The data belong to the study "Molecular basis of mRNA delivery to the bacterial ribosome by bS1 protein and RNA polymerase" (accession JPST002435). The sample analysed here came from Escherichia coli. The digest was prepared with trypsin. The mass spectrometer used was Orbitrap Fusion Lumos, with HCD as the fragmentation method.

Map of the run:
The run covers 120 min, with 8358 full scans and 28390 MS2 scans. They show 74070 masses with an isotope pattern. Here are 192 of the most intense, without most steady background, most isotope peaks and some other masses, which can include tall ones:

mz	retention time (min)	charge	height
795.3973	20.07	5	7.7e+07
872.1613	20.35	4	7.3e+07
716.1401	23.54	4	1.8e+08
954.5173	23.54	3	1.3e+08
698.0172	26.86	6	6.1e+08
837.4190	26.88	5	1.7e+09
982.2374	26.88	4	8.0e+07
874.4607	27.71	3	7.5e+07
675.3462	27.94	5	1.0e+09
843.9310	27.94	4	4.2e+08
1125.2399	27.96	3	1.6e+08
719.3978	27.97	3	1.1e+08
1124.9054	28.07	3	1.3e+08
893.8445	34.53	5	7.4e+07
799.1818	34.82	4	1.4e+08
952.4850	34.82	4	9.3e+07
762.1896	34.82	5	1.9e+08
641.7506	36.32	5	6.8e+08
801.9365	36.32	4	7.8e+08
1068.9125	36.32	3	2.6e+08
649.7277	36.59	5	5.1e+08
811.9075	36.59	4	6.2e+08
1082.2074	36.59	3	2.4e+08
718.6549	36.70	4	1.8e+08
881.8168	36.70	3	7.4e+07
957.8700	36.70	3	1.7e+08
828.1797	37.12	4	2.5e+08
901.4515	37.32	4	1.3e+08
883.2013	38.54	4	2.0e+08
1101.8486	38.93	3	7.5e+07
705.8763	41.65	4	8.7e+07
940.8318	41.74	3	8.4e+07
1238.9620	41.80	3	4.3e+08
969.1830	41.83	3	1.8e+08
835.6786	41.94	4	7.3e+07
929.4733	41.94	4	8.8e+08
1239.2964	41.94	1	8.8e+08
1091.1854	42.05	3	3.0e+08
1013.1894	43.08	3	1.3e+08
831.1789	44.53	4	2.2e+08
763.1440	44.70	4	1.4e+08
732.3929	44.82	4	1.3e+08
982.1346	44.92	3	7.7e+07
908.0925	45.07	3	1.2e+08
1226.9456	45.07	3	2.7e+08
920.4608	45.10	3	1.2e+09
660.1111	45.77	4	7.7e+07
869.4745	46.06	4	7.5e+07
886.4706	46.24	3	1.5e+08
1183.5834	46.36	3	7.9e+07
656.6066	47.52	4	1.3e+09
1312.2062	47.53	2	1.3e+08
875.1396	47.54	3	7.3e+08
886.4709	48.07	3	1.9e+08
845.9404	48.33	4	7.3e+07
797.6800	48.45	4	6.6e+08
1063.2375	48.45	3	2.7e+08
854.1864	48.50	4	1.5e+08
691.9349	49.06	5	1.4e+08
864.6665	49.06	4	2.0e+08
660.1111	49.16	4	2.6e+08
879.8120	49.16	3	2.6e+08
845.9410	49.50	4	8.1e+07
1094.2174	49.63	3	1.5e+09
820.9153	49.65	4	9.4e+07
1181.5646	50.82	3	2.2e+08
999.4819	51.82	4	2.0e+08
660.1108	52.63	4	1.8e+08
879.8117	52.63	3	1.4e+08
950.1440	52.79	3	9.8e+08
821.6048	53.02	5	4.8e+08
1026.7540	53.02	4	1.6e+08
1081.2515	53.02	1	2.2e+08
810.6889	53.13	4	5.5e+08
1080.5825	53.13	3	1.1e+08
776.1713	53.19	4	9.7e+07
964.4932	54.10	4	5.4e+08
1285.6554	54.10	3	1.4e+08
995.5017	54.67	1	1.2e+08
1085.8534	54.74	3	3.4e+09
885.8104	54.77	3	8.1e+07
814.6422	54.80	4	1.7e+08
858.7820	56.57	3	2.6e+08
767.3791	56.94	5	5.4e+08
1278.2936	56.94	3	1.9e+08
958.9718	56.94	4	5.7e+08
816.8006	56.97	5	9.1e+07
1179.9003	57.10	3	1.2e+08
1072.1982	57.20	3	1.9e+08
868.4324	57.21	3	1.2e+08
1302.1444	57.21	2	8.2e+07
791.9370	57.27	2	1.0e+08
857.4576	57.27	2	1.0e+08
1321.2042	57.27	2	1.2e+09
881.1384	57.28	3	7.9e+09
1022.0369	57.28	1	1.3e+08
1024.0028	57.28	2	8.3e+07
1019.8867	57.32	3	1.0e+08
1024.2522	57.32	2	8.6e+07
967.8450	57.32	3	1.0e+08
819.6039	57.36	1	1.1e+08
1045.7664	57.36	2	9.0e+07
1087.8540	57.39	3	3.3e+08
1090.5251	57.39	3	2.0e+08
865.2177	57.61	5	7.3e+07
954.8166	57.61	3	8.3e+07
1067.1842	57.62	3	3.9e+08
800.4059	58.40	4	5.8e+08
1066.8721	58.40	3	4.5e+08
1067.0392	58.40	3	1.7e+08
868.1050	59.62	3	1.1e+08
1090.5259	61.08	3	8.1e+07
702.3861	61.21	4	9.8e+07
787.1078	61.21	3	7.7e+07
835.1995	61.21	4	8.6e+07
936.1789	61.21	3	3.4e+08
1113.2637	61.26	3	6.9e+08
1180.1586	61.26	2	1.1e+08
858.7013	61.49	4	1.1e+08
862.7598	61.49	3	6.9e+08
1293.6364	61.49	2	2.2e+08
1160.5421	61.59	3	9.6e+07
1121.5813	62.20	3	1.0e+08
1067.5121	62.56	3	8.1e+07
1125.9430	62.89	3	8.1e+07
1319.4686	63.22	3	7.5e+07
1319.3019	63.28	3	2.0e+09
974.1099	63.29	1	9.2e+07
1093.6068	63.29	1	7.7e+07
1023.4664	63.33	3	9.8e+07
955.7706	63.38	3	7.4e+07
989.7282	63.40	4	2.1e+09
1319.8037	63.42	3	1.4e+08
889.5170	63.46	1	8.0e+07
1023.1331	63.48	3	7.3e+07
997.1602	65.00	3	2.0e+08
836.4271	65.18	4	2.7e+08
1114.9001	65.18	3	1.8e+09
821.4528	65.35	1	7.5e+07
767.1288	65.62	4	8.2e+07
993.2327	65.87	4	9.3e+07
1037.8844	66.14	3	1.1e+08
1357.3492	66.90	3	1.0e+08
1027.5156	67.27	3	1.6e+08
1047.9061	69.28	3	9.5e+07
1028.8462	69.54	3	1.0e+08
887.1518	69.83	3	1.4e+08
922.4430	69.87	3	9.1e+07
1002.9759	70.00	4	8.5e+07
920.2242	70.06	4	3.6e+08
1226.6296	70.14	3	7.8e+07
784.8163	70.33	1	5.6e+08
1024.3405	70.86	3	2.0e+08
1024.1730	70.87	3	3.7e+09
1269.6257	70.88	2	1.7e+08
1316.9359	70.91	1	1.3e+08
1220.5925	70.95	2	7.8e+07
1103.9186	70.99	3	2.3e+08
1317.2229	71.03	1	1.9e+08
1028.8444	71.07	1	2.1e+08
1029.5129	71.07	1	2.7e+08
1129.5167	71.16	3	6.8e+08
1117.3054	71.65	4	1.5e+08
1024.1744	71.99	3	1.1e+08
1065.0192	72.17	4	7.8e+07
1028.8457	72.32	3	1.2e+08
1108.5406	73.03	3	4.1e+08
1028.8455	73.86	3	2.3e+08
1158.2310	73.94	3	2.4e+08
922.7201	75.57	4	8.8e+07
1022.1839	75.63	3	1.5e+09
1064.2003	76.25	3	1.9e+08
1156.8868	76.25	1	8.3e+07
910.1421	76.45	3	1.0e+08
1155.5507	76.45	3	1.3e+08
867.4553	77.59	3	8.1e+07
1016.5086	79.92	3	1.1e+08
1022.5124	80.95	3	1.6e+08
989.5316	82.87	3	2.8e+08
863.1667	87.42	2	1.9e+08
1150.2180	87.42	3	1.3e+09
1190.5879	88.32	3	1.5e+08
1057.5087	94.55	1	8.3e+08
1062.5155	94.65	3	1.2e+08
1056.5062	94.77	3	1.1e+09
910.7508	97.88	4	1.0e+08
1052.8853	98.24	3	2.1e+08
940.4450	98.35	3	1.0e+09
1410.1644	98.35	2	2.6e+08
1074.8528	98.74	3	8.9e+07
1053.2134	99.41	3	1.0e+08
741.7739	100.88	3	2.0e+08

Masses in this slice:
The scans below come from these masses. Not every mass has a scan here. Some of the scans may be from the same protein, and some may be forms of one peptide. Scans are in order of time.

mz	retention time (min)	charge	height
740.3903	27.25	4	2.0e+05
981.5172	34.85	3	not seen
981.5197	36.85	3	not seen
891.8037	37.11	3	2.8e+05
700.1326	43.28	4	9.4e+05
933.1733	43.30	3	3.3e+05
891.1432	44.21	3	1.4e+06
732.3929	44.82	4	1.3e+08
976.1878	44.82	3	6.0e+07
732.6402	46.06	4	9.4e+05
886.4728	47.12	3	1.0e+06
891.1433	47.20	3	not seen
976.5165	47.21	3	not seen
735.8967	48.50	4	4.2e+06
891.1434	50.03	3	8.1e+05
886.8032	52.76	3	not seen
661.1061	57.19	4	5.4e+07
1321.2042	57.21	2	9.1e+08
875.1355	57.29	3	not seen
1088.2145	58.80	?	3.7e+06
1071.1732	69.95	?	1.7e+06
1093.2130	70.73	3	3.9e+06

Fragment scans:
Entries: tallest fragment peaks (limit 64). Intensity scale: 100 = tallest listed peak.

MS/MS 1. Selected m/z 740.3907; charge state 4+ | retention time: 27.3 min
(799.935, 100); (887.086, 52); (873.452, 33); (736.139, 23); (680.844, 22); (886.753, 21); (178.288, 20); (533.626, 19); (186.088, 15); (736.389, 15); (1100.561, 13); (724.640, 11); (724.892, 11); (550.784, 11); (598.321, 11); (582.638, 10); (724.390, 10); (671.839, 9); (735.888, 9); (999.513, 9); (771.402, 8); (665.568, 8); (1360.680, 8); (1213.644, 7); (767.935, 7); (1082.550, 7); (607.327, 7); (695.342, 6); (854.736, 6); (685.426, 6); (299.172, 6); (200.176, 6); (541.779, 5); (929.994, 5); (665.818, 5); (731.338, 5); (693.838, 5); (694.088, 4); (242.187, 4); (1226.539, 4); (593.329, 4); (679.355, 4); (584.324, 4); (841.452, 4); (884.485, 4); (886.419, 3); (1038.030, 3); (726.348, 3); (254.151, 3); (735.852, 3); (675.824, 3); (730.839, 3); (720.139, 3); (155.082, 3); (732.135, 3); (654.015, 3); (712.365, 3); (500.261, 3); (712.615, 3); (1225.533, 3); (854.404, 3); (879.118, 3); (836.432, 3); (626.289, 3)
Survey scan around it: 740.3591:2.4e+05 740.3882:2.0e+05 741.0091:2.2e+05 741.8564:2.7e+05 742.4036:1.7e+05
Peak annotations: {"685.43": "y(7)", "799.94": "y(15)(2+)", "533.63": "y(15)(3+)", "873.45": "y(16)(2+)", "582.64": "y(16)(3+)", "929.99": "y(17)(2+)", "654.02": "y(18)(3+)", "1038.03": "y(19)(2+)", "771.40": "b(7)", "884.49": "b(8)", "999.51": "b(9)", "500.26": "b(9)(2+)", "1100.56": "b(10)", "550.78": "b(10)(2+)", "1213.64": "b(11)", "607.33": "b(11)(2+)", "1360.68": "b(12)", "680.84": "b(12)(2+)", "767.94": "y(15)-CH4SO(2+)", "841.45": "y(16)-CH4SO(2+)", "1082.55": "b(10)-H2O", "541.78": "b(10)-H2O(2+)", "598.32": "b(11)-H2O(2+)", "671.84": "b(12)-H2O(2+)", "724.39": "p-CH4SO(4+)", "735.89": "p-H2O(4+)", "736.14": "p-NH3(4+)", "186.09": "internal-NA", "299.17": "internal-INA", "724.64": "p-CH4SO(4+) iso1", "724.89": "p-CH4SO(4+) iso2", "736.39": "p-NH3(4+) iso1"}
Proposed peptides:
1. ERLSLGDLDTLM(+15.99)PQDM(+15.99)INAKPISAAVK | 90%

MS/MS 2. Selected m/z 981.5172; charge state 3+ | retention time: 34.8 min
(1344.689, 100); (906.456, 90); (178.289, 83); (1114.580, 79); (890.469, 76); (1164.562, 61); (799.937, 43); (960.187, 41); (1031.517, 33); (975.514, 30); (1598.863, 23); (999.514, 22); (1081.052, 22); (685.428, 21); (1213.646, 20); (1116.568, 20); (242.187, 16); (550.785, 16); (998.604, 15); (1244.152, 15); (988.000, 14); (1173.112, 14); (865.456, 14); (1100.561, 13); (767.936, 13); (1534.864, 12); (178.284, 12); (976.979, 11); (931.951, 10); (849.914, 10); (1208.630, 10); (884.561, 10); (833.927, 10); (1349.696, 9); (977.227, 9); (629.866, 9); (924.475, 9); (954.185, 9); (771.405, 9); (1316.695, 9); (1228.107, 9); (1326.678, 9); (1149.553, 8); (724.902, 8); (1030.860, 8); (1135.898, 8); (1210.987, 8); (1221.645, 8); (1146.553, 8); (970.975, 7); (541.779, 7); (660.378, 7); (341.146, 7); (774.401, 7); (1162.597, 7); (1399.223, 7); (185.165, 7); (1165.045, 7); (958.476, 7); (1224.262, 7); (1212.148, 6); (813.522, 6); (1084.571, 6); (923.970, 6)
Compared with scan 1, the neutral mass is about 16.00 Da lighter. Shared peaks include scan 1's b(7), b(9), b(10), b(10)(2+), b(11), y(7) and y(15)(2+). Shifted by that mass, divided by the ion's charge: scan 1's b(12) to 1344.69, y(16)(2+) to 865.46.
Peak annotations: {"685.43": "y(7)", "813.52": "y(8)", "884.56": "y(9)", "998.60": "y(10)", "629.87": "y(12)(2+)", "1598.86": "y(15)", "799.94": "y(15)(2+)", "865.46": "y(16)(2+)", "771.41": "b(7)", "999.51": "b(9)", "1100.56": "b(10)", "550.79": "b(10)(2+)", "1213.65": "b(11)", "1344.69": "b(12)", "1534.86": "y(15)-CH4SO", "767.94": "y(15)-CH4SO(2+)", "541.78": "b(10)-H2O(2+)", "1326.68": "b(12)-H2O", "1316.70": "a(12)", "960.19": "p-CH4SO(3+)", "975.51": "p-H2O(3+)", "341.15": "internal-PQD"}
Proposed peptides:
1. ERLSLGDLDTLMPQDM(+15.99)INAKPISAAVK | 90%

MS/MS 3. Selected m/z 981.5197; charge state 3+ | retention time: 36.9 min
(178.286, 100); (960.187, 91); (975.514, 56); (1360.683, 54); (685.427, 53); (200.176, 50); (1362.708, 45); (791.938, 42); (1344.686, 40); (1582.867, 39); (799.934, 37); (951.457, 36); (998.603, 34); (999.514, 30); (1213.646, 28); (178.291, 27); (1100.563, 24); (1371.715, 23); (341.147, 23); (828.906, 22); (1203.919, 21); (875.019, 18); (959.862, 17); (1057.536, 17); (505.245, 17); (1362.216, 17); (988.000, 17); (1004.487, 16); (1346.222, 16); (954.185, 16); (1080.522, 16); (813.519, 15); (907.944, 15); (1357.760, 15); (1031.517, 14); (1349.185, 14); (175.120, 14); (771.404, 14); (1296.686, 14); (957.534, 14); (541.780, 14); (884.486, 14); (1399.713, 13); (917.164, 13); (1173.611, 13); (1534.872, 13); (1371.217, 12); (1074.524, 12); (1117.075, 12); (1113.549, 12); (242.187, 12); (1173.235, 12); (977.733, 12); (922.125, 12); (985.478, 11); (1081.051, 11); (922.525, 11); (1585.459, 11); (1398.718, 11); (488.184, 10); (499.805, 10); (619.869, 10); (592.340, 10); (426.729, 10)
The same precursor as scan 2, but 2 min later. A modification may sit on another residue here, which would move the fragments between the two sites. Recurring here: scan 2's b(7), b(9), b(10), b(11), y(7), y(8) and y(10).
Peak annotations: {"685.43": "y(7)", "813.52": "y(8)", "998.60": "y(10)", "499.81": "y(10)(2+)", "1357.76": "y(13)", "1582.87": "y(15)", "791.94": "y(15)(2+)", "771.40": "b(7)", "884.49": "b(8)", "999.51": "b(9)", "1100.56": "b(10)", "1213.65": "b(11)", "1360.68": "b(12)", "1349.19": "b(25)(2+)", "1398.72": "b(26)(2+)", "541.78": "b(10)-H2O(2+)", "1296.69": "b(12)-CH4SO", "960.19": "p-CH4SO(3+)", "975.51": "p-H2O(3+)", "341.15": "internal-PQD", "488.18": "internal-M(+15.99)PQD"}
Proposed peptides:
1. ERLSLGDLDTLM(+15.99)PQDMINAKPISAAVK | 90%

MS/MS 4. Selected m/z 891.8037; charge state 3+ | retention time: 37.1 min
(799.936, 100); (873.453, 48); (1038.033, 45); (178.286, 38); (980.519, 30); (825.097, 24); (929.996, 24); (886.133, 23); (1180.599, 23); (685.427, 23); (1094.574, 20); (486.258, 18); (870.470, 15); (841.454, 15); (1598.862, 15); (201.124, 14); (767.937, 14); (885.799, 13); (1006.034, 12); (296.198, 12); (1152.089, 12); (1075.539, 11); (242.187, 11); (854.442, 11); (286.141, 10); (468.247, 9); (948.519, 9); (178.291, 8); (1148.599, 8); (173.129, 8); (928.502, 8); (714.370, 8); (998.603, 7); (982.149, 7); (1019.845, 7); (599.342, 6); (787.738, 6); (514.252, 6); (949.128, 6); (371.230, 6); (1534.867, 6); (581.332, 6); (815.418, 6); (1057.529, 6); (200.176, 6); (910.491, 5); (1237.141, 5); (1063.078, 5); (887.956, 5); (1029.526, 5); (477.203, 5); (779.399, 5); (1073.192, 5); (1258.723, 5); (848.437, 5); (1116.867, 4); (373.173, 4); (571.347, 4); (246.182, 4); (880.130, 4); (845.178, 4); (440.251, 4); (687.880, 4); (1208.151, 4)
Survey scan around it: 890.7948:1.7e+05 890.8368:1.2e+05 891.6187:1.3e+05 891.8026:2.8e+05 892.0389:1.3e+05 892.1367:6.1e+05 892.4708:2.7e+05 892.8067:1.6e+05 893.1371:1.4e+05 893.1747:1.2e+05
Compared with scan 2, this peptide measures about 269.14 Da lighter. The peaks in common include that scan's y(7), y(10), y(15) and y(15)(2+). Shifted by that mass: scan 2's b(12) to 1075.54 (b(10) here).
Peak annotations: {"246.18": "y(2)", "685.43": "y(7)", "998.60": "y(10)", "1258.72": "y(12)", "1598.86": "y(15)", "799.94": "y(15)(2+)", "873.45": "y(16)(2+)", "930.00": "y(17)(2+)", "980.52": "y(18)(2+)", "1038.03": "y(19)(2+)", "1094.57": "y(20)(2+)", "1152.09": "y(21)(2+)", "1180.60": "y(22)(2+)", "1237.14": "y(23)(2+)", "825.10": "y(23)(3+)", "201.12": "b(2)", "371.23": "b(4)", "486.26": "b(5)", "599.34": "b(6)", "714.37": "b(7)", "815.42": "b(8)", "928.50": "b(9)", "1075.54": "b(10)", "571.35": "y(6)-NH3", "1534.87": "y(15)-CH4SO", "767.94": "y(15)-CH4SO(2+)", "841.45": "y(16)-CH4SO(2+)", "948.52": "y(18)-CH4SO(2+)", "1006.03": "y(19)-CH4SO(2+)", "1029.53": "y(19)-NH3(2+)", "1148.60": "y(22)-CH4SO(2+)", "296.20": "b(3)-H2O", "468.25": "b(5)-H2O", "581.33": "b(6)-H2O", "910.49": "b(9)-H2O", "1057.53": "b(10)-H2O", "173.13": "a(2)", "870.47": "p-CH4SO(3+)", "885.80": "p-H2O(3+)", "886.13": "p-NH3(3+)", "286.14": "internal-LGD", "373.17": "internal-SLGD", "440.25": "internal-PISAA", "477.20": "internal-DTLM(+15.99)"}
Proposed peptides:
1. LSLGDLDTLM(+15.99)PQDM(+15.99)INAKPISAAVK | 99%

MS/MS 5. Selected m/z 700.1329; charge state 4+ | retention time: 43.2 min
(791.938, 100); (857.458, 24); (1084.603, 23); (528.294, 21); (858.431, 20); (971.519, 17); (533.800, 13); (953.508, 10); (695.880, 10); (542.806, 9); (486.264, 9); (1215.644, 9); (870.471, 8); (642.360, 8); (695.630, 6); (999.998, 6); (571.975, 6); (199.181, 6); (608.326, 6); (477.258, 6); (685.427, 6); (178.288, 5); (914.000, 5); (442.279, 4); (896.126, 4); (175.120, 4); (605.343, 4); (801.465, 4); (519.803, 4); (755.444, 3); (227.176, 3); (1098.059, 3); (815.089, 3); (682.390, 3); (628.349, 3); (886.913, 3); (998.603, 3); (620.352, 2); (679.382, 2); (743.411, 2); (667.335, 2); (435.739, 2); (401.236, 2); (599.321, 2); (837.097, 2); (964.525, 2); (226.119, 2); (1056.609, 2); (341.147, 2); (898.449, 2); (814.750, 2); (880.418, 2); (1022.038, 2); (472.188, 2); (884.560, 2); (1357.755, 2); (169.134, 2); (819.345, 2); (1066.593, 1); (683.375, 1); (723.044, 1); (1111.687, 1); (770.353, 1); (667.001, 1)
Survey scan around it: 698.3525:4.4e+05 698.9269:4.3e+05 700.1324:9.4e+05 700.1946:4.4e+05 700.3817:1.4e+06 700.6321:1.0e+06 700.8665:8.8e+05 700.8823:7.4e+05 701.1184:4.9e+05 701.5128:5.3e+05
Against scan 2, the neutral mass is about 145.03 Da lighter. Recurring here: scan 2's y(7), y(9) and y(10).
Peak annotations: {"685.43": "y(7)", "884.56": "y(9)", "998.60": "y(10)", "1111.69": "y(11)", "1357.76": "y(13)", "679.38": "y(13)(2+)", "743.41": "y(14)(2+)", "791.94": "y(15)(2+)", "528.29": "y(15)(3+)", "857.46": "y(16)(2+)", "571.98": "y(16)(3+)", "914.00": "y(17)(2+)", "964.53": "y(18)(2+)", "1022.04": "y(19)(2+)", "642.36": "b(6)", "755.44": "b(7)", "870.47": "b(8)", "435.74": "b(8)(2+)", "971.52": "b(9)", "486.26": "b(9)(2+)", "1084.60": "b(10)", "542.81": "b(10)(2+)", "1215.64": "b(11)", "608.33": "b(11)(2+)", "953.51": "b(9)-H2O", "477.26": "b(9)-H2O(2+)", "1066.59": "b(10)-H2O", "533.80": "b(10)-H2O(2+)", "599.32": "b(11)-H2O(2+)", "1056.61": "a(10)", "695.63": "p-H2O(4+)", "695.88": "p-NH3(4+)", "226.12": "internal-PQ", "341.15": "internal-PQD", "472.19": "internal-MPQD"}
Proposed peptides:
1. RLSLGDLDTLMPQDMINAKPISAAVK | 90%

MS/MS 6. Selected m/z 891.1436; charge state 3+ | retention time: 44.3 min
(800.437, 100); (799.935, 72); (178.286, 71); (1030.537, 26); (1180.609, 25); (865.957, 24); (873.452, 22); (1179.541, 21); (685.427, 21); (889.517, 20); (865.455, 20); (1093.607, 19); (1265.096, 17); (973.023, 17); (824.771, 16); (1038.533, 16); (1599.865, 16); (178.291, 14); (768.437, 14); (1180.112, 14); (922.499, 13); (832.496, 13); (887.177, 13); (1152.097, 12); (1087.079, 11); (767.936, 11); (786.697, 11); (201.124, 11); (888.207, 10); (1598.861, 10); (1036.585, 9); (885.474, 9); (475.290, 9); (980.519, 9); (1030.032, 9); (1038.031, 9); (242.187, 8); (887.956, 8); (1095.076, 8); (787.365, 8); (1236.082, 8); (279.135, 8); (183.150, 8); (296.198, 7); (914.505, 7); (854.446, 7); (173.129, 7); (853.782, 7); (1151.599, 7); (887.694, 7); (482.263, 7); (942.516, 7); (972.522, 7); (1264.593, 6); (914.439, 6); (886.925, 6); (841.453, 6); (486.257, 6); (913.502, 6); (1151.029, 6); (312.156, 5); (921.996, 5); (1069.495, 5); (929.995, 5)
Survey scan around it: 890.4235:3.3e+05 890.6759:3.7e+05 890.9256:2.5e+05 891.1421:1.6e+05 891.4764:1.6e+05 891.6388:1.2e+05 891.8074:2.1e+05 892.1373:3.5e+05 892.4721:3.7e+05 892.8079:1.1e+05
Peak annotations: none made
Proposed peptides: unassigned

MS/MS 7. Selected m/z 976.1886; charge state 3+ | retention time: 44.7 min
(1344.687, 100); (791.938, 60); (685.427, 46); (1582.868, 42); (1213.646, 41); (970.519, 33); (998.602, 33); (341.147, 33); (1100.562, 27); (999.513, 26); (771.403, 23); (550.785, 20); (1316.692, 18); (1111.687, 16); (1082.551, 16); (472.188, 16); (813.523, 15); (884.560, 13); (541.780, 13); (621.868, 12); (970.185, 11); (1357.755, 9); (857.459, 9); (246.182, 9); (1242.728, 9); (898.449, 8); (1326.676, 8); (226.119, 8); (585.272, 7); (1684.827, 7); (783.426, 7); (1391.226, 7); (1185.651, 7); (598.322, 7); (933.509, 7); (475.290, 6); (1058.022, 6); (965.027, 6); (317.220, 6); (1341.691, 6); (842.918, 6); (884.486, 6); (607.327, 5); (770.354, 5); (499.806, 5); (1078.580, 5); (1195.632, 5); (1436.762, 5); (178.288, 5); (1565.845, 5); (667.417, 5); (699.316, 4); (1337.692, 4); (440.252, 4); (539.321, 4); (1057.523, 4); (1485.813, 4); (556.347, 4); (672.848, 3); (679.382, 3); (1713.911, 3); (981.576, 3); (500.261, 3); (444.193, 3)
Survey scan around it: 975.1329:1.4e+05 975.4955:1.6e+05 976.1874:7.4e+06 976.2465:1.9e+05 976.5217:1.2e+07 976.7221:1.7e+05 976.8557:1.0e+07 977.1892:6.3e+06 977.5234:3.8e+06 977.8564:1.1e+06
Relative to scan 2, this peptide measures about 15.99 Da lighter. Recurring here: that scan's b(10), b(10)(2+), b(11), b(12), y(7), y(8), y(9) and y(10). Shifted by that mass, divided by the ion's charge: that scan's y(12)(2+) to 621.87, y(15) to 1582.87, y(15)(2+) to 791.94, y(16)(2+) to 857.46.
Peak annotations: {"246.18": "y(2)", "317.22": "y(3)", "475.29": "y(5)", "685.43": "y(7)", "813.52": "y(8)", "884.56": "y(9)", "998.60": "y(10)", "499.81": "y(10)(2+)", "1111.69": "y(11)", "556.35": "y(11)(2+)", "1242.73": "y(12)", "621.87": "y(12)(2+)", "1357.76": "y(13)", "679.38": "y(13)(2+)", "1485.81": "y(14)", "1582.87": "y(15)", "791.94": "y(15)(2+)", "1713.91": "y(16)", "857.46": "y(16)(2+)", "1078.58": "y(20)(2+)", "771.40": "b(7)", "884.49": "b(8)", "999.51": "b(9)", "500.26": "b(9)(2+)", "1100.56": "b(10)", "550.79": "b(10)(2+)", "1213.65": "b(11)", "607.33": "b(11)(2+)", "1344.69": "b(12)", "672.85": "b(12)(2+)", "1684.83": "b(15)", "842.92": "b(15)(2+)", "1057.52": "b(19)(2+)", "667.42": "y(7)-H2O", "981.58": "y(10)-NH3", "1565.85": "y(15)-NH3", "783.43": "y(15)-NH3(2+)", "1082.55": "b(10)-H2O", "541.78": "b(10)-H2O(2+)", "1195.63": "b(11)-H2O", "598.32": "b(11)-H2O(2+)", "1326.68": "b(12)-H2O", "1185.65": "a(11)", "1316.69": "a(12)", "970.19": "p-H2O(3+)", "970.52": "p-NH3(3+)", "226.12": "internal-PQ", "341.15": "internal-PQD", "440.25": "internal-PISAA", "472.19": "internal-MPQD", "539.32": "internal-PISAAV", "585.27": "internal-PQDMI", "699.32": "internal-PQDMIN", "1058.02": "b(19)(2+) iso1"}
Proposed peptides:
1. ERLSLGDLDTLMPQDMINAKPISAAVK | 99%

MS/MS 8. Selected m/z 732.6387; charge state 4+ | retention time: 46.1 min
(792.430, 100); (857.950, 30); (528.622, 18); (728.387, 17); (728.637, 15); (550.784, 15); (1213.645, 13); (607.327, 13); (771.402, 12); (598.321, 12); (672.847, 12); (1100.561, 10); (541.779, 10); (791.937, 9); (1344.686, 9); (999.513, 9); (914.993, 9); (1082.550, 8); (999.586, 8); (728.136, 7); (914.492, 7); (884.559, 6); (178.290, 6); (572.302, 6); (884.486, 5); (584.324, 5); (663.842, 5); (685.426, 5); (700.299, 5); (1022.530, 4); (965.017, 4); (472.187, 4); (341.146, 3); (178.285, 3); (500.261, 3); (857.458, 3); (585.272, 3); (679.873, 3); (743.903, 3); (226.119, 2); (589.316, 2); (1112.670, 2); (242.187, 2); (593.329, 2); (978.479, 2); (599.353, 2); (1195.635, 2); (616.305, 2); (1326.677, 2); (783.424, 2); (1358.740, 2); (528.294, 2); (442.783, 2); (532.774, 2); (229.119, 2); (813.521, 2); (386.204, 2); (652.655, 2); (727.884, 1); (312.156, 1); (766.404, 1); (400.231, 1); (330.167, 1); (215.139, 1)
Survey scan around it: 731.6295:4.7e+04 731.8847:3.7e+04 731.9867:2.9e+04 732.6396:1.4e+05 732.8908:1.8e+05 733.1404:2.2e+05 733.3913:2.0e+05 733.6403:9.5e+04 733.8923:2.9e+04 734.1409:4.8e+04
Against scan 7, this peptide measures about 0.98 Da heavier. Shared peaks include that scan's b(10)(2+), b(11), b(11)(2+), b(12), b(12)(2+), y(7), y(8) and y(9). Shifted by that mass, divided by the ion's charge: that scan's y(10) to 999.59, y(11) to 1112.67, y(13) to 1358.74, y(13)(2+) to 679.87, y(15)(2+) to 792.43.
Peak annotations: {"685.43": "y(7)", "813.52": "y(8)", "884.56": "y(9)", "442.78": "y(9)(2+)", "999.59": "y(10)", "1112.67": "y(11)", "1358.74": "y(13)", "679.87": "y(13)(2+)", "743.90": "y(14)(2+)", "792.43": "y(15)(2+)", "528.62": "y(15)(3+)", "857.95": "y(16)(2+)", "572.30": "y(16)(3+)", "914.49": "y(17)(2+)", "965.02": "y(18)(2+)", "1022.53": "y(19)(2+)", "599.35": "b(5)", "771.40": "b(7)", "386.20": "b(7)(2+)", "884.49": "b(8)", "999.51": "b(9)", "500.26": "b(9)(2+)", "1100.56": "b(10)", "550.78": "b(10)(2+)", "1213.65": "b(11)", "607.33": "b(11)(2+)", "1344.69": "b(12)", "672.85": "b(12)(2+)", "783.42": "y(15)-H2O(2+)", "1082.55": "b(10)-H2O", "541.78": "b(10)-H2O(2+)", "1195.64": "b(11)-H2O", "598.32": "b(11)-H2O(2+)", "1326.68": "b(12)-H2O", "663.84": "b(12)-H2O(2+)", "728.14": "p-H2O(4+)", "728.39": "p-NH3(4+)", "215.14": "internal-TL", "226.12": "internal-PQ", "229.12": "internal-DL", "312.16": "internal-LDT-H2O", "330.17": "internal-LDT", "341.15": "internal-PQD", "472.19": "internal-MPQD", "585.27": "internal-PQDMI", "700.30": "internal-PQDMIN(+0.98)", "728.64": "p-NH3(4+) iso1", "914.99": "y(17)(2+) iso1"}
Proposed peptides:
1. ERLSLGDLDTLMPQDMIN(+0.98)AKPISAAVK | 99%

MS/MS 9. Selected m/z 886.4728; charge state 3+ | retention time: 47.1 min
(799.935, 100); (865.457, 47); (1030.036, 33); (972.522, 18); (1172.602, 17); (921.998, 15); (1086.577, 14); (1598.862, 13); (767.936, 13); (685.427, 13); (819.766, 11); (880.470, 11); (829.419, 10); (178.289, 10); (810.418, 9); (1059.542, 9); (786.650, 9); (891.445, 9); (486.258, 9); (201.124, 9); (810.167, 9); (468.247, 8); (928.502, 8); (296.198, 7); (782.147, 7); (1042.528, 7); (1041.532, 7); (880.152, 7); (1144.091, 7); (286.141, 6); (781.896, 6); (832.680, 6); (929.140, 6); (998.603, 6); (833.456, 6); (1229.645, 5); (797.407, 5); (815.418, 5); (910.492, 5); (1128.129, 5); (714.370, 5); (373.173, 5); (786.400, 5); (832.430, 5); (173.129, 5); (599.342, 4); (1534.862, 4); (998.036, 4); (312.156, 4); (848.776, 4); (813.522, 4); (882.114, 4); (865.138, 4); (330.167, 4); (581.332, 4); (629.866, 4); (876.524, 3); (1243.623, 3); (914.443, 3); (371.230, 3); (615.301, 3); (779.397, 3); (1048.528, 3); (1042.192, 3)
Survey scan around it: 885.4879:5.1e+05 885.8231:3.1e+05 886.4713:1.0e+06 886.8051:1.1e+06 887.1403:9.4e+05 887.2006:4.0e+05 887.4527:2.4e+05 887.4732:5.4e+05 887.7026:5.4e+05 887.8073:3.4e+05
Relative to scan 4, the neutral mass is about 15.99 Da lighter. The peaks in common include that scan's b(6), b(7), b(8), b(9), y(7), y(10), y(15) and y(15)(2+). Shifted by that mass, divided by the ion's charge: that scan's b(10) to 1059.54, y(16)(2+) to 865.46, y(17)(2+) to 922.00, y(18)(2+) to 972.52, y(19)(2+) to 1030.04.
Peak annotations: {"685.43": "y(7)", "813.52": "y(8)", "998.60": "y(10)", "629.87": "y(12)(2+)", "1598.86": "y(15)", "799.94": "y(15)(2+)", "865.46": "y(16)(2+)", "922.00": "y(17)(2+)", "972.52": "y(18)(2+)", "1030.04": "y(19)(2+)", "1086.58": "y(20)(2+)", "1144.09": "y(21)(2+)", "1172.60": "y(22)(2+)", "819.77": "y(23)(3+)", "848.78": "y(24)(3+)", "201.12": "b(2)", "371.23": "b(4)", "486.26": "b(5)", "599.34": "b(6)", "714.37": "b(7)", "815.42": "b(8)", "928.50": "b(9)", "1059.54": "b(10)", "1534.86": "y(15)-CH4SO", "767.94": "y(15)-CH4SO(2+)", "833.46": "y(16)-CH4SO(2+)", "998.04": "y(19)-CH4SO(2+)", "296.20": "b(3)-H2O", "468.25": "b(5)-H2O", "581.33": "b(6)-H2O", "797.41": "b(8)-H2O", "910.49": "b(9)-H2O", "1041.53": "b(10)-H2O", "173.13": "a(2)", "865.14": "p-CH4SO(3+)", "880.47": "p-H2O(3+)", "286.14": "internal-LGD", "312.16": "internal-LDT-H2O", "330.17": "internal-LDT", "373.17": "internal-SLGD", "1042.53": "b(10)-H2O iso1"}
Proposed peptides:
1. LSLGDLDTLMPQDM(+15.99)INAKPISAAVK | 99%

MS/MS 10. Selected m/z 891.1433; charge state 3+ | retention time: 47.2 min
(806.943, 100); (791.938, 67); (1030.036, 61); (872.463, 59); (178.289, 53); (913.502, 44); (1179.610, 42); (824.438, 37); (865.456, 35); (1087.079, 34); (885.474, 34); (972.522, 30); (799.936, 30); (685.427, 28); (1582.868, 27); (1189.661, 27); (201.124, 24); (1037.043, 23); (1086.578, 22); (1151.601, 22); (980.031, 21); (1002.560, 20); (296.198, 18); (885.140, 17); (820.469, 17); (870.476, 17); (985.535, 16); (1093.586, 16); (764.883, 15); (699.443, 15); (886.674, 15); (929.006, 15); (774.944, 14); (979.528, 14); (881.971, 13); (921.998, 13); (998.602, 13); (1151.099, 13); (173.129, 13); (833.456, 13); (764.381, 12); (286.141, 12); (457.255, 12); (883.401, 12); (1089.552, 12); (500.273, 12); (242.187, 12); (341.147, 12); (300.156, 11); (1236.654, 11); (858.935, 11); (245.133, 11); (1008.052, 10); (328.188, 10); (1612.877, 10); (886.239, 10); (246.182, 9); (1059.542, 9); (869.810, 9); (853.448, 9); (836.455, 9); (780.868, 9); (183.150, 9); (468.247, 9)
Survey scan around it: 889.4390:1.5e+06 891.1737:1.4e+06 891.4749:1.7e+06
Peak annotations: none made
Proposed peptides: unidentified

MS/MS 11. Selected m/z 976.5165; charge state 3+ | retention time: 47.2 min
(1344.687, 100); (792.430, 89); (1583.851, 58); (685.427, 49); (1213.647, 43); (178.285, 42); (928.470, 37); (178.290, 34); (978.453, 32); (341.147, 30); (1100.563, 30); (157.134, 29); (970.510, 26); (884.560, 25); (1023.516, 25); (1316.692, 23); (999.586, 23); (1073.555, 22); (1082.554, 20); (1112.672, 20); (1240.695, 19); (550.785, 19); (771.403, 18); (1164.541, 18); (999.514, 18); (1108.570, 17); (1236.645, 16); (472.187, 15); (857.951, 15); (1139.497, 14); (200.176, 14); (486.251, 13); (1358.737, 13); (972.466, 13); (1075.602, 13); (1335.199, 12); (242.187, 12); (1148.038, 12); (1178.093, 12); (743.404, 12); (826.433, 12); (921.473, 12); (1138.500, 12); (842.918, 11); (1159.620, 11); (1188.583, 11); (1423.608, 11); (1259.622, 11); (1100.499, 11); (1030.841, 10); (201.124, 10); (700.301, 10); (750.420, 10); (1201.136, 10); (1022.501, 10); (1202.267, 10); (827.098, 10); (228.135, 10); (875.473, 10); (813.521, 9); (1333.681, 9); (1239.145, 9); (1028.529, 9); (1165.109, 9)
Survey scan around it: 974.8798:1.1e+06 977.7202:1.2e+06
The same neutral mass as scan 8, at another charge. Recurring here: that scan's y(7), y(8), y(9), y(10), y(11), y(13), y(15)(2+) and y(16)(2+).
Peak annotations: {"685.43": "y(7)", "813.52": "y(8)", "884.56": "y(9)", "999.59": "y(10)", "1112.67": "y(11)", "1358.74": "y(13)", "1583.85": "y(15)", "792.43": "y(15)(2+)", "857.95": "y(16)(2+)", "771.40": "b(7)", "999.51": "b(9)", "1100.56": "b(10)", "550.79": "b(10)(2+)", "1213.65": "b(11)", "1344.69": "b(12)", "842.92": "b(15)(2+)", "1022.50": "b(18)(2+)", "1082.55": "b(10)-H2O", "743.40": "a(7)", "1316.69": "a(12)", "970.51": "p-H2O(3+)", "201.12": "internal-LS", "341.15": "internal-PQD", "472.19": "internal-MPQD", "700.30": "internal-PQDMIN(+0.98)"}
Proposed peptides:
1. ERLSLGDLDTLMPQDMIN(+0.98)AKPISAAVK | 99%

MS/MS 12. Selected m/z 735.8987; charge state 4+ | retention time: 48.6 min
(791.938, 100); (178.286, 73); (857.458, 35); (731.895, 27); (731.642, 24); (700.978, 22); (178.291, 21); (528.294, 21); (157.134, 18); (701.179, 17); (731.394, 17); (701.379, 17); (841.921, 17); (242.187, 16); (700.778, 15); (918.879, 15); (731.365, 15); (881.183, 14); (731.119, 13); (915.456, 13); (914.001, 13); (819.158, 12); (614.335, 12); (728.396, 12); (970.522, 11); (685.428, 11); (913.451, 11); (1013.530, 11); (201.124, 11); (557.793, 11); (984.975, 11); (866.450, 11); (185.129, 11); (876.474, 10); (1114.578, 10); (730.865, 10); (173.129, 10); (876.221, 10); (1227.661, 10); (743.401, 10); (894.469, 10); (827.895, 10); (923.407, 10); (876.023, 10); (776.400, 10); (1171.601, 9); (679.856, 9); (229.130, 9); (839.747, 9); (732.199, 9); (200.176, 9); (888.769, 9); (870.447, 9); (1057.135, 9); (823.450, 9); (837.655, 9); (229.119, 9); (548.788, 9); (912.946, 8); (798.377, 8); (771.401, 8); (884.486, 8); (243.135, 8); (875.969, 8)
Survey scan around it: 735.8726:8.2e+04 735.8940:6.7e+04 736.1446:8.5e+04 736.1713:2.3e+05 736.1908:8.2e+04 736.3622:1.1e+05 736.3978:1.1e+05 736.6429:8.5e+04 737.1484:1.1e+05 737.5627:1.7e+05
Peak annotations: none made
Proposed peptides: no peptide assigned

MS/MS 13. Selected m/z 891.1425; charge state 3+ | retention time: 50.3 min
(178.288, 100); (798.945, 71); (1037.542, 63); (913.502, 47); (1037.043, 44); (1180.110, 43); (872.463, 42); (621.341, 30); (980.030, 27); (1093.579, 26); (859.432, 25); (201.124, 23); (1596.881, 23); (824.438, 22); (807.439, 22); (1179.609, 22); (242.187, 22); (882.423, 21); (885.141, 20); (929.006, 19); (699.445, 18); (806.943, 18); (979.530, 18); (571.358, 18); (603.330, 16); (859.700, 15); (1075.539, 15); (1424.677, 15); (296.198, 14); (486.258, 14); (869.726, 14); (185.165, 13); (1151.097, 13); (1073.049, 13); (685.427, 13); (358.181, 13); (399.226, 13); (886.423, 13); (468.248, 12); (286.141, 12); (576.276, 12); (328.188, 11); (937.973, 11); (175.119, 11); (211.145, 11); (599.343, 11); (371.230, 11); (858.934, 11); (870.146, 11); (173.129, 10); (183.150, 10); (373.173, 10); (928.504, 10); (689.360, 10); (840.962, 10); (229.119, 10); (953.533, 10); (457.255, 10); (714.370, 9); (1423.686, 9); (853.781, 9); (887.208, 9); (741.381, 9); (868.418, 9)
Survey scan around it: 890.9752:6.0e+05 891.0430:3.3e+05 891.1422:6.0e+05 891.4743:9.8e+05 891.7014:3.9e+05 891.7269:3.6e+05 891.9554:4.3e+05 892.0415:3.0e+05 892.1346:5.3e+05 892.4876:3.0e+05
Peak annotations: {"685.43": "y(7)", "1596.88": "y(15)", "798.95": "y(15)(2+)", "872.46": "y(16)(2+)", "929.01": "y(17)(2+)", "979.53": "y(18)(2+)", "1037.04": "y(19)(2+)", "1093.58": "y(20)(2+)", "1151.10": "y(21)(2+)", "1179.61": "y(22)(2+)", "824.44": "y(23)(3+)", "201.12": "b(2)", "371.23": "b(4)", "486.26": "b(5)", "599.34": "b(6)", "714.37": "b(7)", "928.50": "b(9)", "1075.54": "b(10)", "296.20": "b(3)-H2O", "468.25": "b(5)-H2O", "173.13": "a(2)", "885.14": "p-H2O(3+)", "286.14": "internal-LGD", "358.18": "internal-LM(+15.99)P", "373.17": "internal-SLGD", "399.23": "internal-LGDL", "980.03": "y(18)(2+) iso1", "1037.54": "y(19)(2+) iso1", "1180.11": "y(22)(2+) iso1"}
Proposed peptides:
1. LSLGDLDTLM(+15.99)PQD(+14.02)MINAKPISAAVK | 25%
2. LSLGDLDTLM(+15.99)PQDMINAK(+14.02)PISAAVK | 10%
3. something unlisted | 65%
Same sequence; the site is what is uncertain.

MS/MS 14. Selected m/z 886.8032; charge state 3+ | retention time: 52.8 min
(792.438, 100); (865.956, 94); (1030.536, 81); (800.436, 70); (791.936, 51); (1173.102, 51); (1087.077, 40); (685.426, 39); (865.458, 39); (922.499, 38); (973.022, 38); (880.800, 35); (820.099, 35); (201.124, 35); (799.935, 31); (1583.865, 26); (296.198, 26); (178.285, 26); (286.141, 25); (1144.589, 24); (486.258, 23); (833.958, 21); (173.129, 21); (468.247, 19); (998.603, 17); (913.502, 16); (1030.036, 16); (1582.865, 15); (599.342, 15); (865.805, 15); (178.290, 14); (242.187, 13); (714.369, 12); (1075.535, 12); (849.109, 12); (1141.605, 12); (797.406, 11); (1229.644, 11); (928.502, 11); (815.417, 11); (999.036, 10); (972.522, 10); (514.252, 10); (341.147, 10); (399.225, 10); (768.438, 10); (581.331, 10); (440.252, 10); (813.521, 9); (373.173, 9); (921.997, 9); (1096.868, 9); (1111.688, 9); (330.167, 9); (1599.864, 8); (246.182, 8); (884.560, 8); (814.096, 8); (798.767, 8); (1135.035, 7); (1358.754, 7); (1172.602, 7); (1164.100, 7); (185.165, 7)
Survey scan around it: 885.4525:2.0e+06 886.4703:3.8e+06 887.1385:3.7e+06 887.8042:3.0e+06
Peak annotations: {"246.18": "y(2)", "685.43": "y(7)", "813.52": "y(8)", "884.56": "y(9)", "998.60": "y(10)", "1111.69": "y(11)", "1582.87": "y(15)", "791.94": "y(15)(2+)", "865.46": "y(16)(2+)", "922.00": "y(17)(2+)", "972.52": "y(18)(2+)", "1030.04": "y(19)(2+)", "201.12": "b(2)", "486.26": "b(5)", "599.34": "b(6)", "714.37": "b(7)", "815.42": "b(8)", "928.50": "b(9)", "1075.54": "b(10)", "296.20": "b(3)-H2O", "468.25": "b(5)-H2O", "581.33": "b(6)-H2O", "797.41": "b(8)-H2O", "173.13": "a(2)", "880.80": "p-NH3(3+)", "286.14": "internal-LGD", "330.17": "internal-LDT", "341.15": "internal-PQD", "373.17": "internal-SLGD", "399.23": "internal-LGDL", "440.25": "internal-PISAA", "792.44": "y(15)(2+) iso1", "865.96": "y(16)(2+) iso1", "922.50": "y(17)(2+) iso1", "973.02": "y(18)(2+) iso1", "1030.54": "y(19)(2+) iso1", "1583.87": "y(15) iso1"}
Proposed peptides:
1. LSLGDLDTLM(+15.99)PQDMINAKPISAAVK isolated at M+1 | 75%
2. LSLGDLDTLM(+15.99)PQ(+0.98)DMINAKPISAAVK | 10%
3. something unlisted | 15%
The 1 Da shift has two readings: isotope or deamidation.

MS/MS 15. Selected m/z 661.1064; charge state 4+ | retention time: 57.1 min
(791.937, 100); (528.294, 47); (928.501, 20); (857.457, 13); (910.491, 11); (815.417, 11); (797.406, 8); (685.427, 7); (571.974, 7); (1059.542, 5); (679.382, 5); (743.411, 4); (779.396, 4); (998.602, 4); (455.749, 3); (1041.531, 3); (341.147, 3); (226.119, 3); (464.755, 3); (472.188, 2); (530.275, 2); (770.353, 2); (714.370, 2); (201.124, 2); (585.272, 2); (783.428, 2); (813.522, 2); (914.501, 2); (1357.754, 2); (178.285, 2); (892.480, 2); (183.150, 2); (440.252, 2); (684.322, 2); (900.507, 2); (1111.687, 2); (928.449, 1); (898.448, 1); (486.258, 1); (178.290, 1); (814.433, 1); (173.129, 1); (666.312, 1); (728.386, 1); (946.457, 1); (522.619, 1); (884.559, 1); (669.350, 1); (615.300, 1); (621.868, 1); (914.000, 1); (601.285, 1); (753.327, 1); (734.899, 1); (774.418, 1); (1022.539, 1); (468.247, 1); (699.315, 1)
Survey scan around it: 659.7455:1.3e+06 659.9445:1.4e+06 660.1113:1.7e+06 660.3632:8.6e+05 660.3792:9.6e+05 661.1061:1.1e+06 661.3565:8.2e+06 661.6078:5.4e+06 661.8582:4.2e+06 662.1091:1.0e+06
Compared with scan 9, the neutral mass is about 16.00 Da lighter. Shared peaks include scan 9's b(5), b(7), b(8), b(9), b(10), y(7), y(8) and y(10). Moved by the same mass, divided by the ion's charge: that scan's y(12)(2+) to 621.87, y(15)(2+) to 791.94, y(16)(2+) to 857.46, y(17)(2+) to 914.00, y(23)(3+) to 814.43.
Peak annotations: {"685.43": "y(7)", "813.52": "y(8)", "884.56": "y(9)", "998.60": "y(10)", "1111.69": "y(11)", "621.87": "y(12)(2+)", "1357.75": "y(13)", "679.38": "y(13)(2+)", "743.41": "y(14)(2+)", "791.94": "y(15)(2+)", "528.29": "y(15)(3+)", "857.46": "y(16)(2+)", "571.97": "y(16)(3+)", "914.00": "y(17)(2+)", "814.43": "y(23)(3+)", "201.12": "b(2)", "486.26": "b(5)", "714.37": "b(7)", "815.42": "b(8)", "928.50": "b(9)", "1059.54": "b(10)", "734.90": "y(14)-NH3(2+)", "783.43": "y(15)-NH3(2+)", "468.25": "b(5)-H2O", "797.41": "b(8)-H2O", "910.49": "b(9)-H2O", "1041.53": "b(10)-H2O", "173.13": "a(2)", "900.51": "a(9)", "226.12": "internal-PQ", "341.15": "internal-PQD", "440.25": "internal-PISAA", "472.19": "internal-MPQD", "585.27": "internal-PQDMI", "699.32": "internal-PQDMIN", "914.50": "y(17)(2+) iso1"}
Proposed peptides:
1. LSLGDLDTLMPQDMINAKPISAAVK | 99%

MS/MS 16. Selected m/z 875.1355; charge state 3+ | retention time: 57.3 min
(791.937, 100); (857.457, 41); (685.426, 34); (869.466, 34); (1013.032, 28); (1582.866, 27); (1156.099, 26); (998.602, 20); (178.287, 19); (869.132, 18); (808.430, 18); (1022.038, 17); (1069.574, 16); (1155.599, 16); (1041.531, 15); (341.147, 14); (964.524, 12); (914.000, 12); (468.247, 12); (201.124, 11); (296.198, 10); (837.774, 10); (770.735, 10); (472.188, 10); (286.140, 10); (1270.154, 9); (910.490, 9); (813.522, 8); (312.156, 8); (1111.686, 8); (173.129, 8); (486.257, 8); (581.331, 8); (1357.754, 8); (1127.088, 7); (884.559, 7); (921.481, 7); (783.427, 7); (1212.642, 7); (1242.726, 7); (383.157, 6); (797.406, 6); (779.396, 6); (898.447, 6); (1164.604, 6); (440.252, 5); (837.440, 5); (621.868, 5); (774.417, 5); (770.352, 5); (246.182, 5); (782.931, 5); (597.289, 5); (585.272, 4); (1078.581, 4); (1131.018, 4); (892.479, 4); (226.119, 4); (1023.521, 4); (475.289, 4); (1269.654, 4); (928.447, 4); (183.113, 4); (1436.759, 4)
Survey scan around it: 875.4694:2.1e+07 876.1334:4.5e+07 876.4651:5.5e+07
Against scan 15, the neutral mass is about 18.01 Da lighter. The peaks in common include that scan's y(9), y(10), y(11), y(12)(2+), y(13), y(15)(2+), y(16)(2+) and y(17)(2+). Moved by the same mass, divided by the ion's charge: scan 15's b(8) to 797.41, b(9) to 910.49, b(10) to 1041.53, y(23)(3+) to 808.43.
Peak annotations: {"246.18": "y(2)", "475.29": "y(5)", "685.43": "y(7)", "813.52": "y(8)", "884.56": "y(9)", "998.60": "y(10)", "1111.69": "y(11)", "1242.73": "y(12)", "621.87": "y(12)(2+)", "1357.75": "y(13)", "1582.87": "y(15)", "791.94": "y(15)(2+)", "857.46": "y(16)(2+)", "914.00": "y(17)(2+)", "964.52": "y(18)(2+)", "1013.03": "y(19)(2+)", "1069.57": "y(20)(2+)", "1127.09": "y(21)(2+)", "1155.60": "y(22)(2+)", "770.74": "y(22)(3+)", "808.43": "y(23)(3+)", "837.44": "y(24)(3+)", "201.12": "b(2)", "486.26": "b(5)", "797.41": "b(8)", "910.49": "b(9)", "1041.53": "b(10)", "782.93": "y(15)-H2O(2+)", "783.43": "y(15)-NH3(2+)", "183.11": "b(2)-H2O", "296.20": "b(3)-H2O", "468.25": "b(5)-H2O", "581.33": "b(6)-H2O", "779.40": "b(8)-H2O", "892.48": "b(9)-H2O", "1023.52": "b(10)-H2O", "173.13": "a(2)", "869.13": "p-H2O(3+)", "869.47": "p-NH3(3+)", "226.12": "internal-PQ", "286.14": "internal-LGD", "312.16": "internal-LD(-18.01)T", "341.15": "internal-PQD", "383.16": "internal-GDLD(-18.01)", "440.25": "internal-PISAA", "472.19": "internal-MPQD", "585.27": "internal-PQDMI", "837.77": "y(24)(3+) iso1", "1156.10": "y(22)(2+) iso1"}
Proposed peptides:
1. LSLGDLD(-18.01)TLMPQDMINAKPISAAVK | 60%
2. LSLGD(-18.01)LDTLMPQDMINAKPISAAVK | 20%
3. something unlisted | 20%
Same sequence; the site is what is uncertain.

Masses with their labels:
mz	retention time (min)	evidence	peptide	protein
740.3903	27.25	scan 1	ERLSLGDLDTLM(+15.99)PQDM(+15.99)INAKPISAAVK	rpoB
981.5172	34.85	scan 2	ERLSLGDLDTLMPQDM(+15.99)INAKPISAAVK	rpoB
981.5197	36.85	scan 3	ERLSLGDLDTLM(+15.99)PQDMINAKPISAAVK	rpoB
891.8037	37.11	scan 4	LSLGDLDTLM(+15.99)PQDM(+15.99)INAKPISAAVK	rpoB
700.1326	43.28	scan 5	RLSLGDLDTLMPQDMINAKPISAAVK	rpoB
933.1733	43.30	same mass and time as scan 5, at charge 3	RLSLGDLDTLMPQDMINAKPISAAVK	rpoB
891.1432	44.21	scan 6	unknown	-
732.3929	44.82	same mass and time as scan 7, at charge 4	ERLSLGDLDTLMPQDMINAKPISAAVK	rpoB
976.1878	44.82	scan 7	ERLSLGDLDTLMPQDMINAKPISAAVK	rpoB
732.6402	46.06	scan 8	ERLSLGDLDTLMPQDMIN(+0.98)AKPISAAVK	rpoB
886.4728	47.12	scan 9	LSLGDLDTLMPQDM(+15.99)INAKPISAAVK	rpoB
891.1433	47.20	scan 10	unknown	-
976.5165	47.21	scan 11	ERLSLGDLDTLMPQDMIN(+0.98)AKPISAAVK	rpoB
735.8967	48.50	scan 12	unknown	-
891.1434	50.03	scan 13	LSLGDLDTLM(+15.99)PQD(+14.02)MINAKPISAAVK (only a guess)	rpoB, if the peptide is right
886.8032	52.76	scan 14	LSLGDLDTLM(+15.99)PQDMINAKPISAAVK isolated at M+1 (uncertain)	rpoB
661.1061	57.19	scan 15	LSLGDLDTLMPQDMINAKPISAAVK	rpoB
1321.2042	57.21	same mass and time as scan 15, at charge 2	LSLGDLDTLMPQDMINAKPISAAVK	rpoB
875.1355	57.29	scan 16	LSLGDLD(-18.01)TLMPQDMINAKPISAAVK (site uncertain)	rpoB
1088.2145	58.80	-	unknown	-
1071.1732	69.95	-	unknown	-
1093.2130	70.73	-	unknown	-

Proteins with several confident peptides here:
- Scans 1, 2, 3, 4, 5, 7, 8, 9, 11, 14, 15 and 16: 3 peptides of DNA-directed RNA polymerase subunit beta (rpoB, P0A8V4). These scans cover residues 477-503 of its 1342 residues. Scan 13 may belong here too.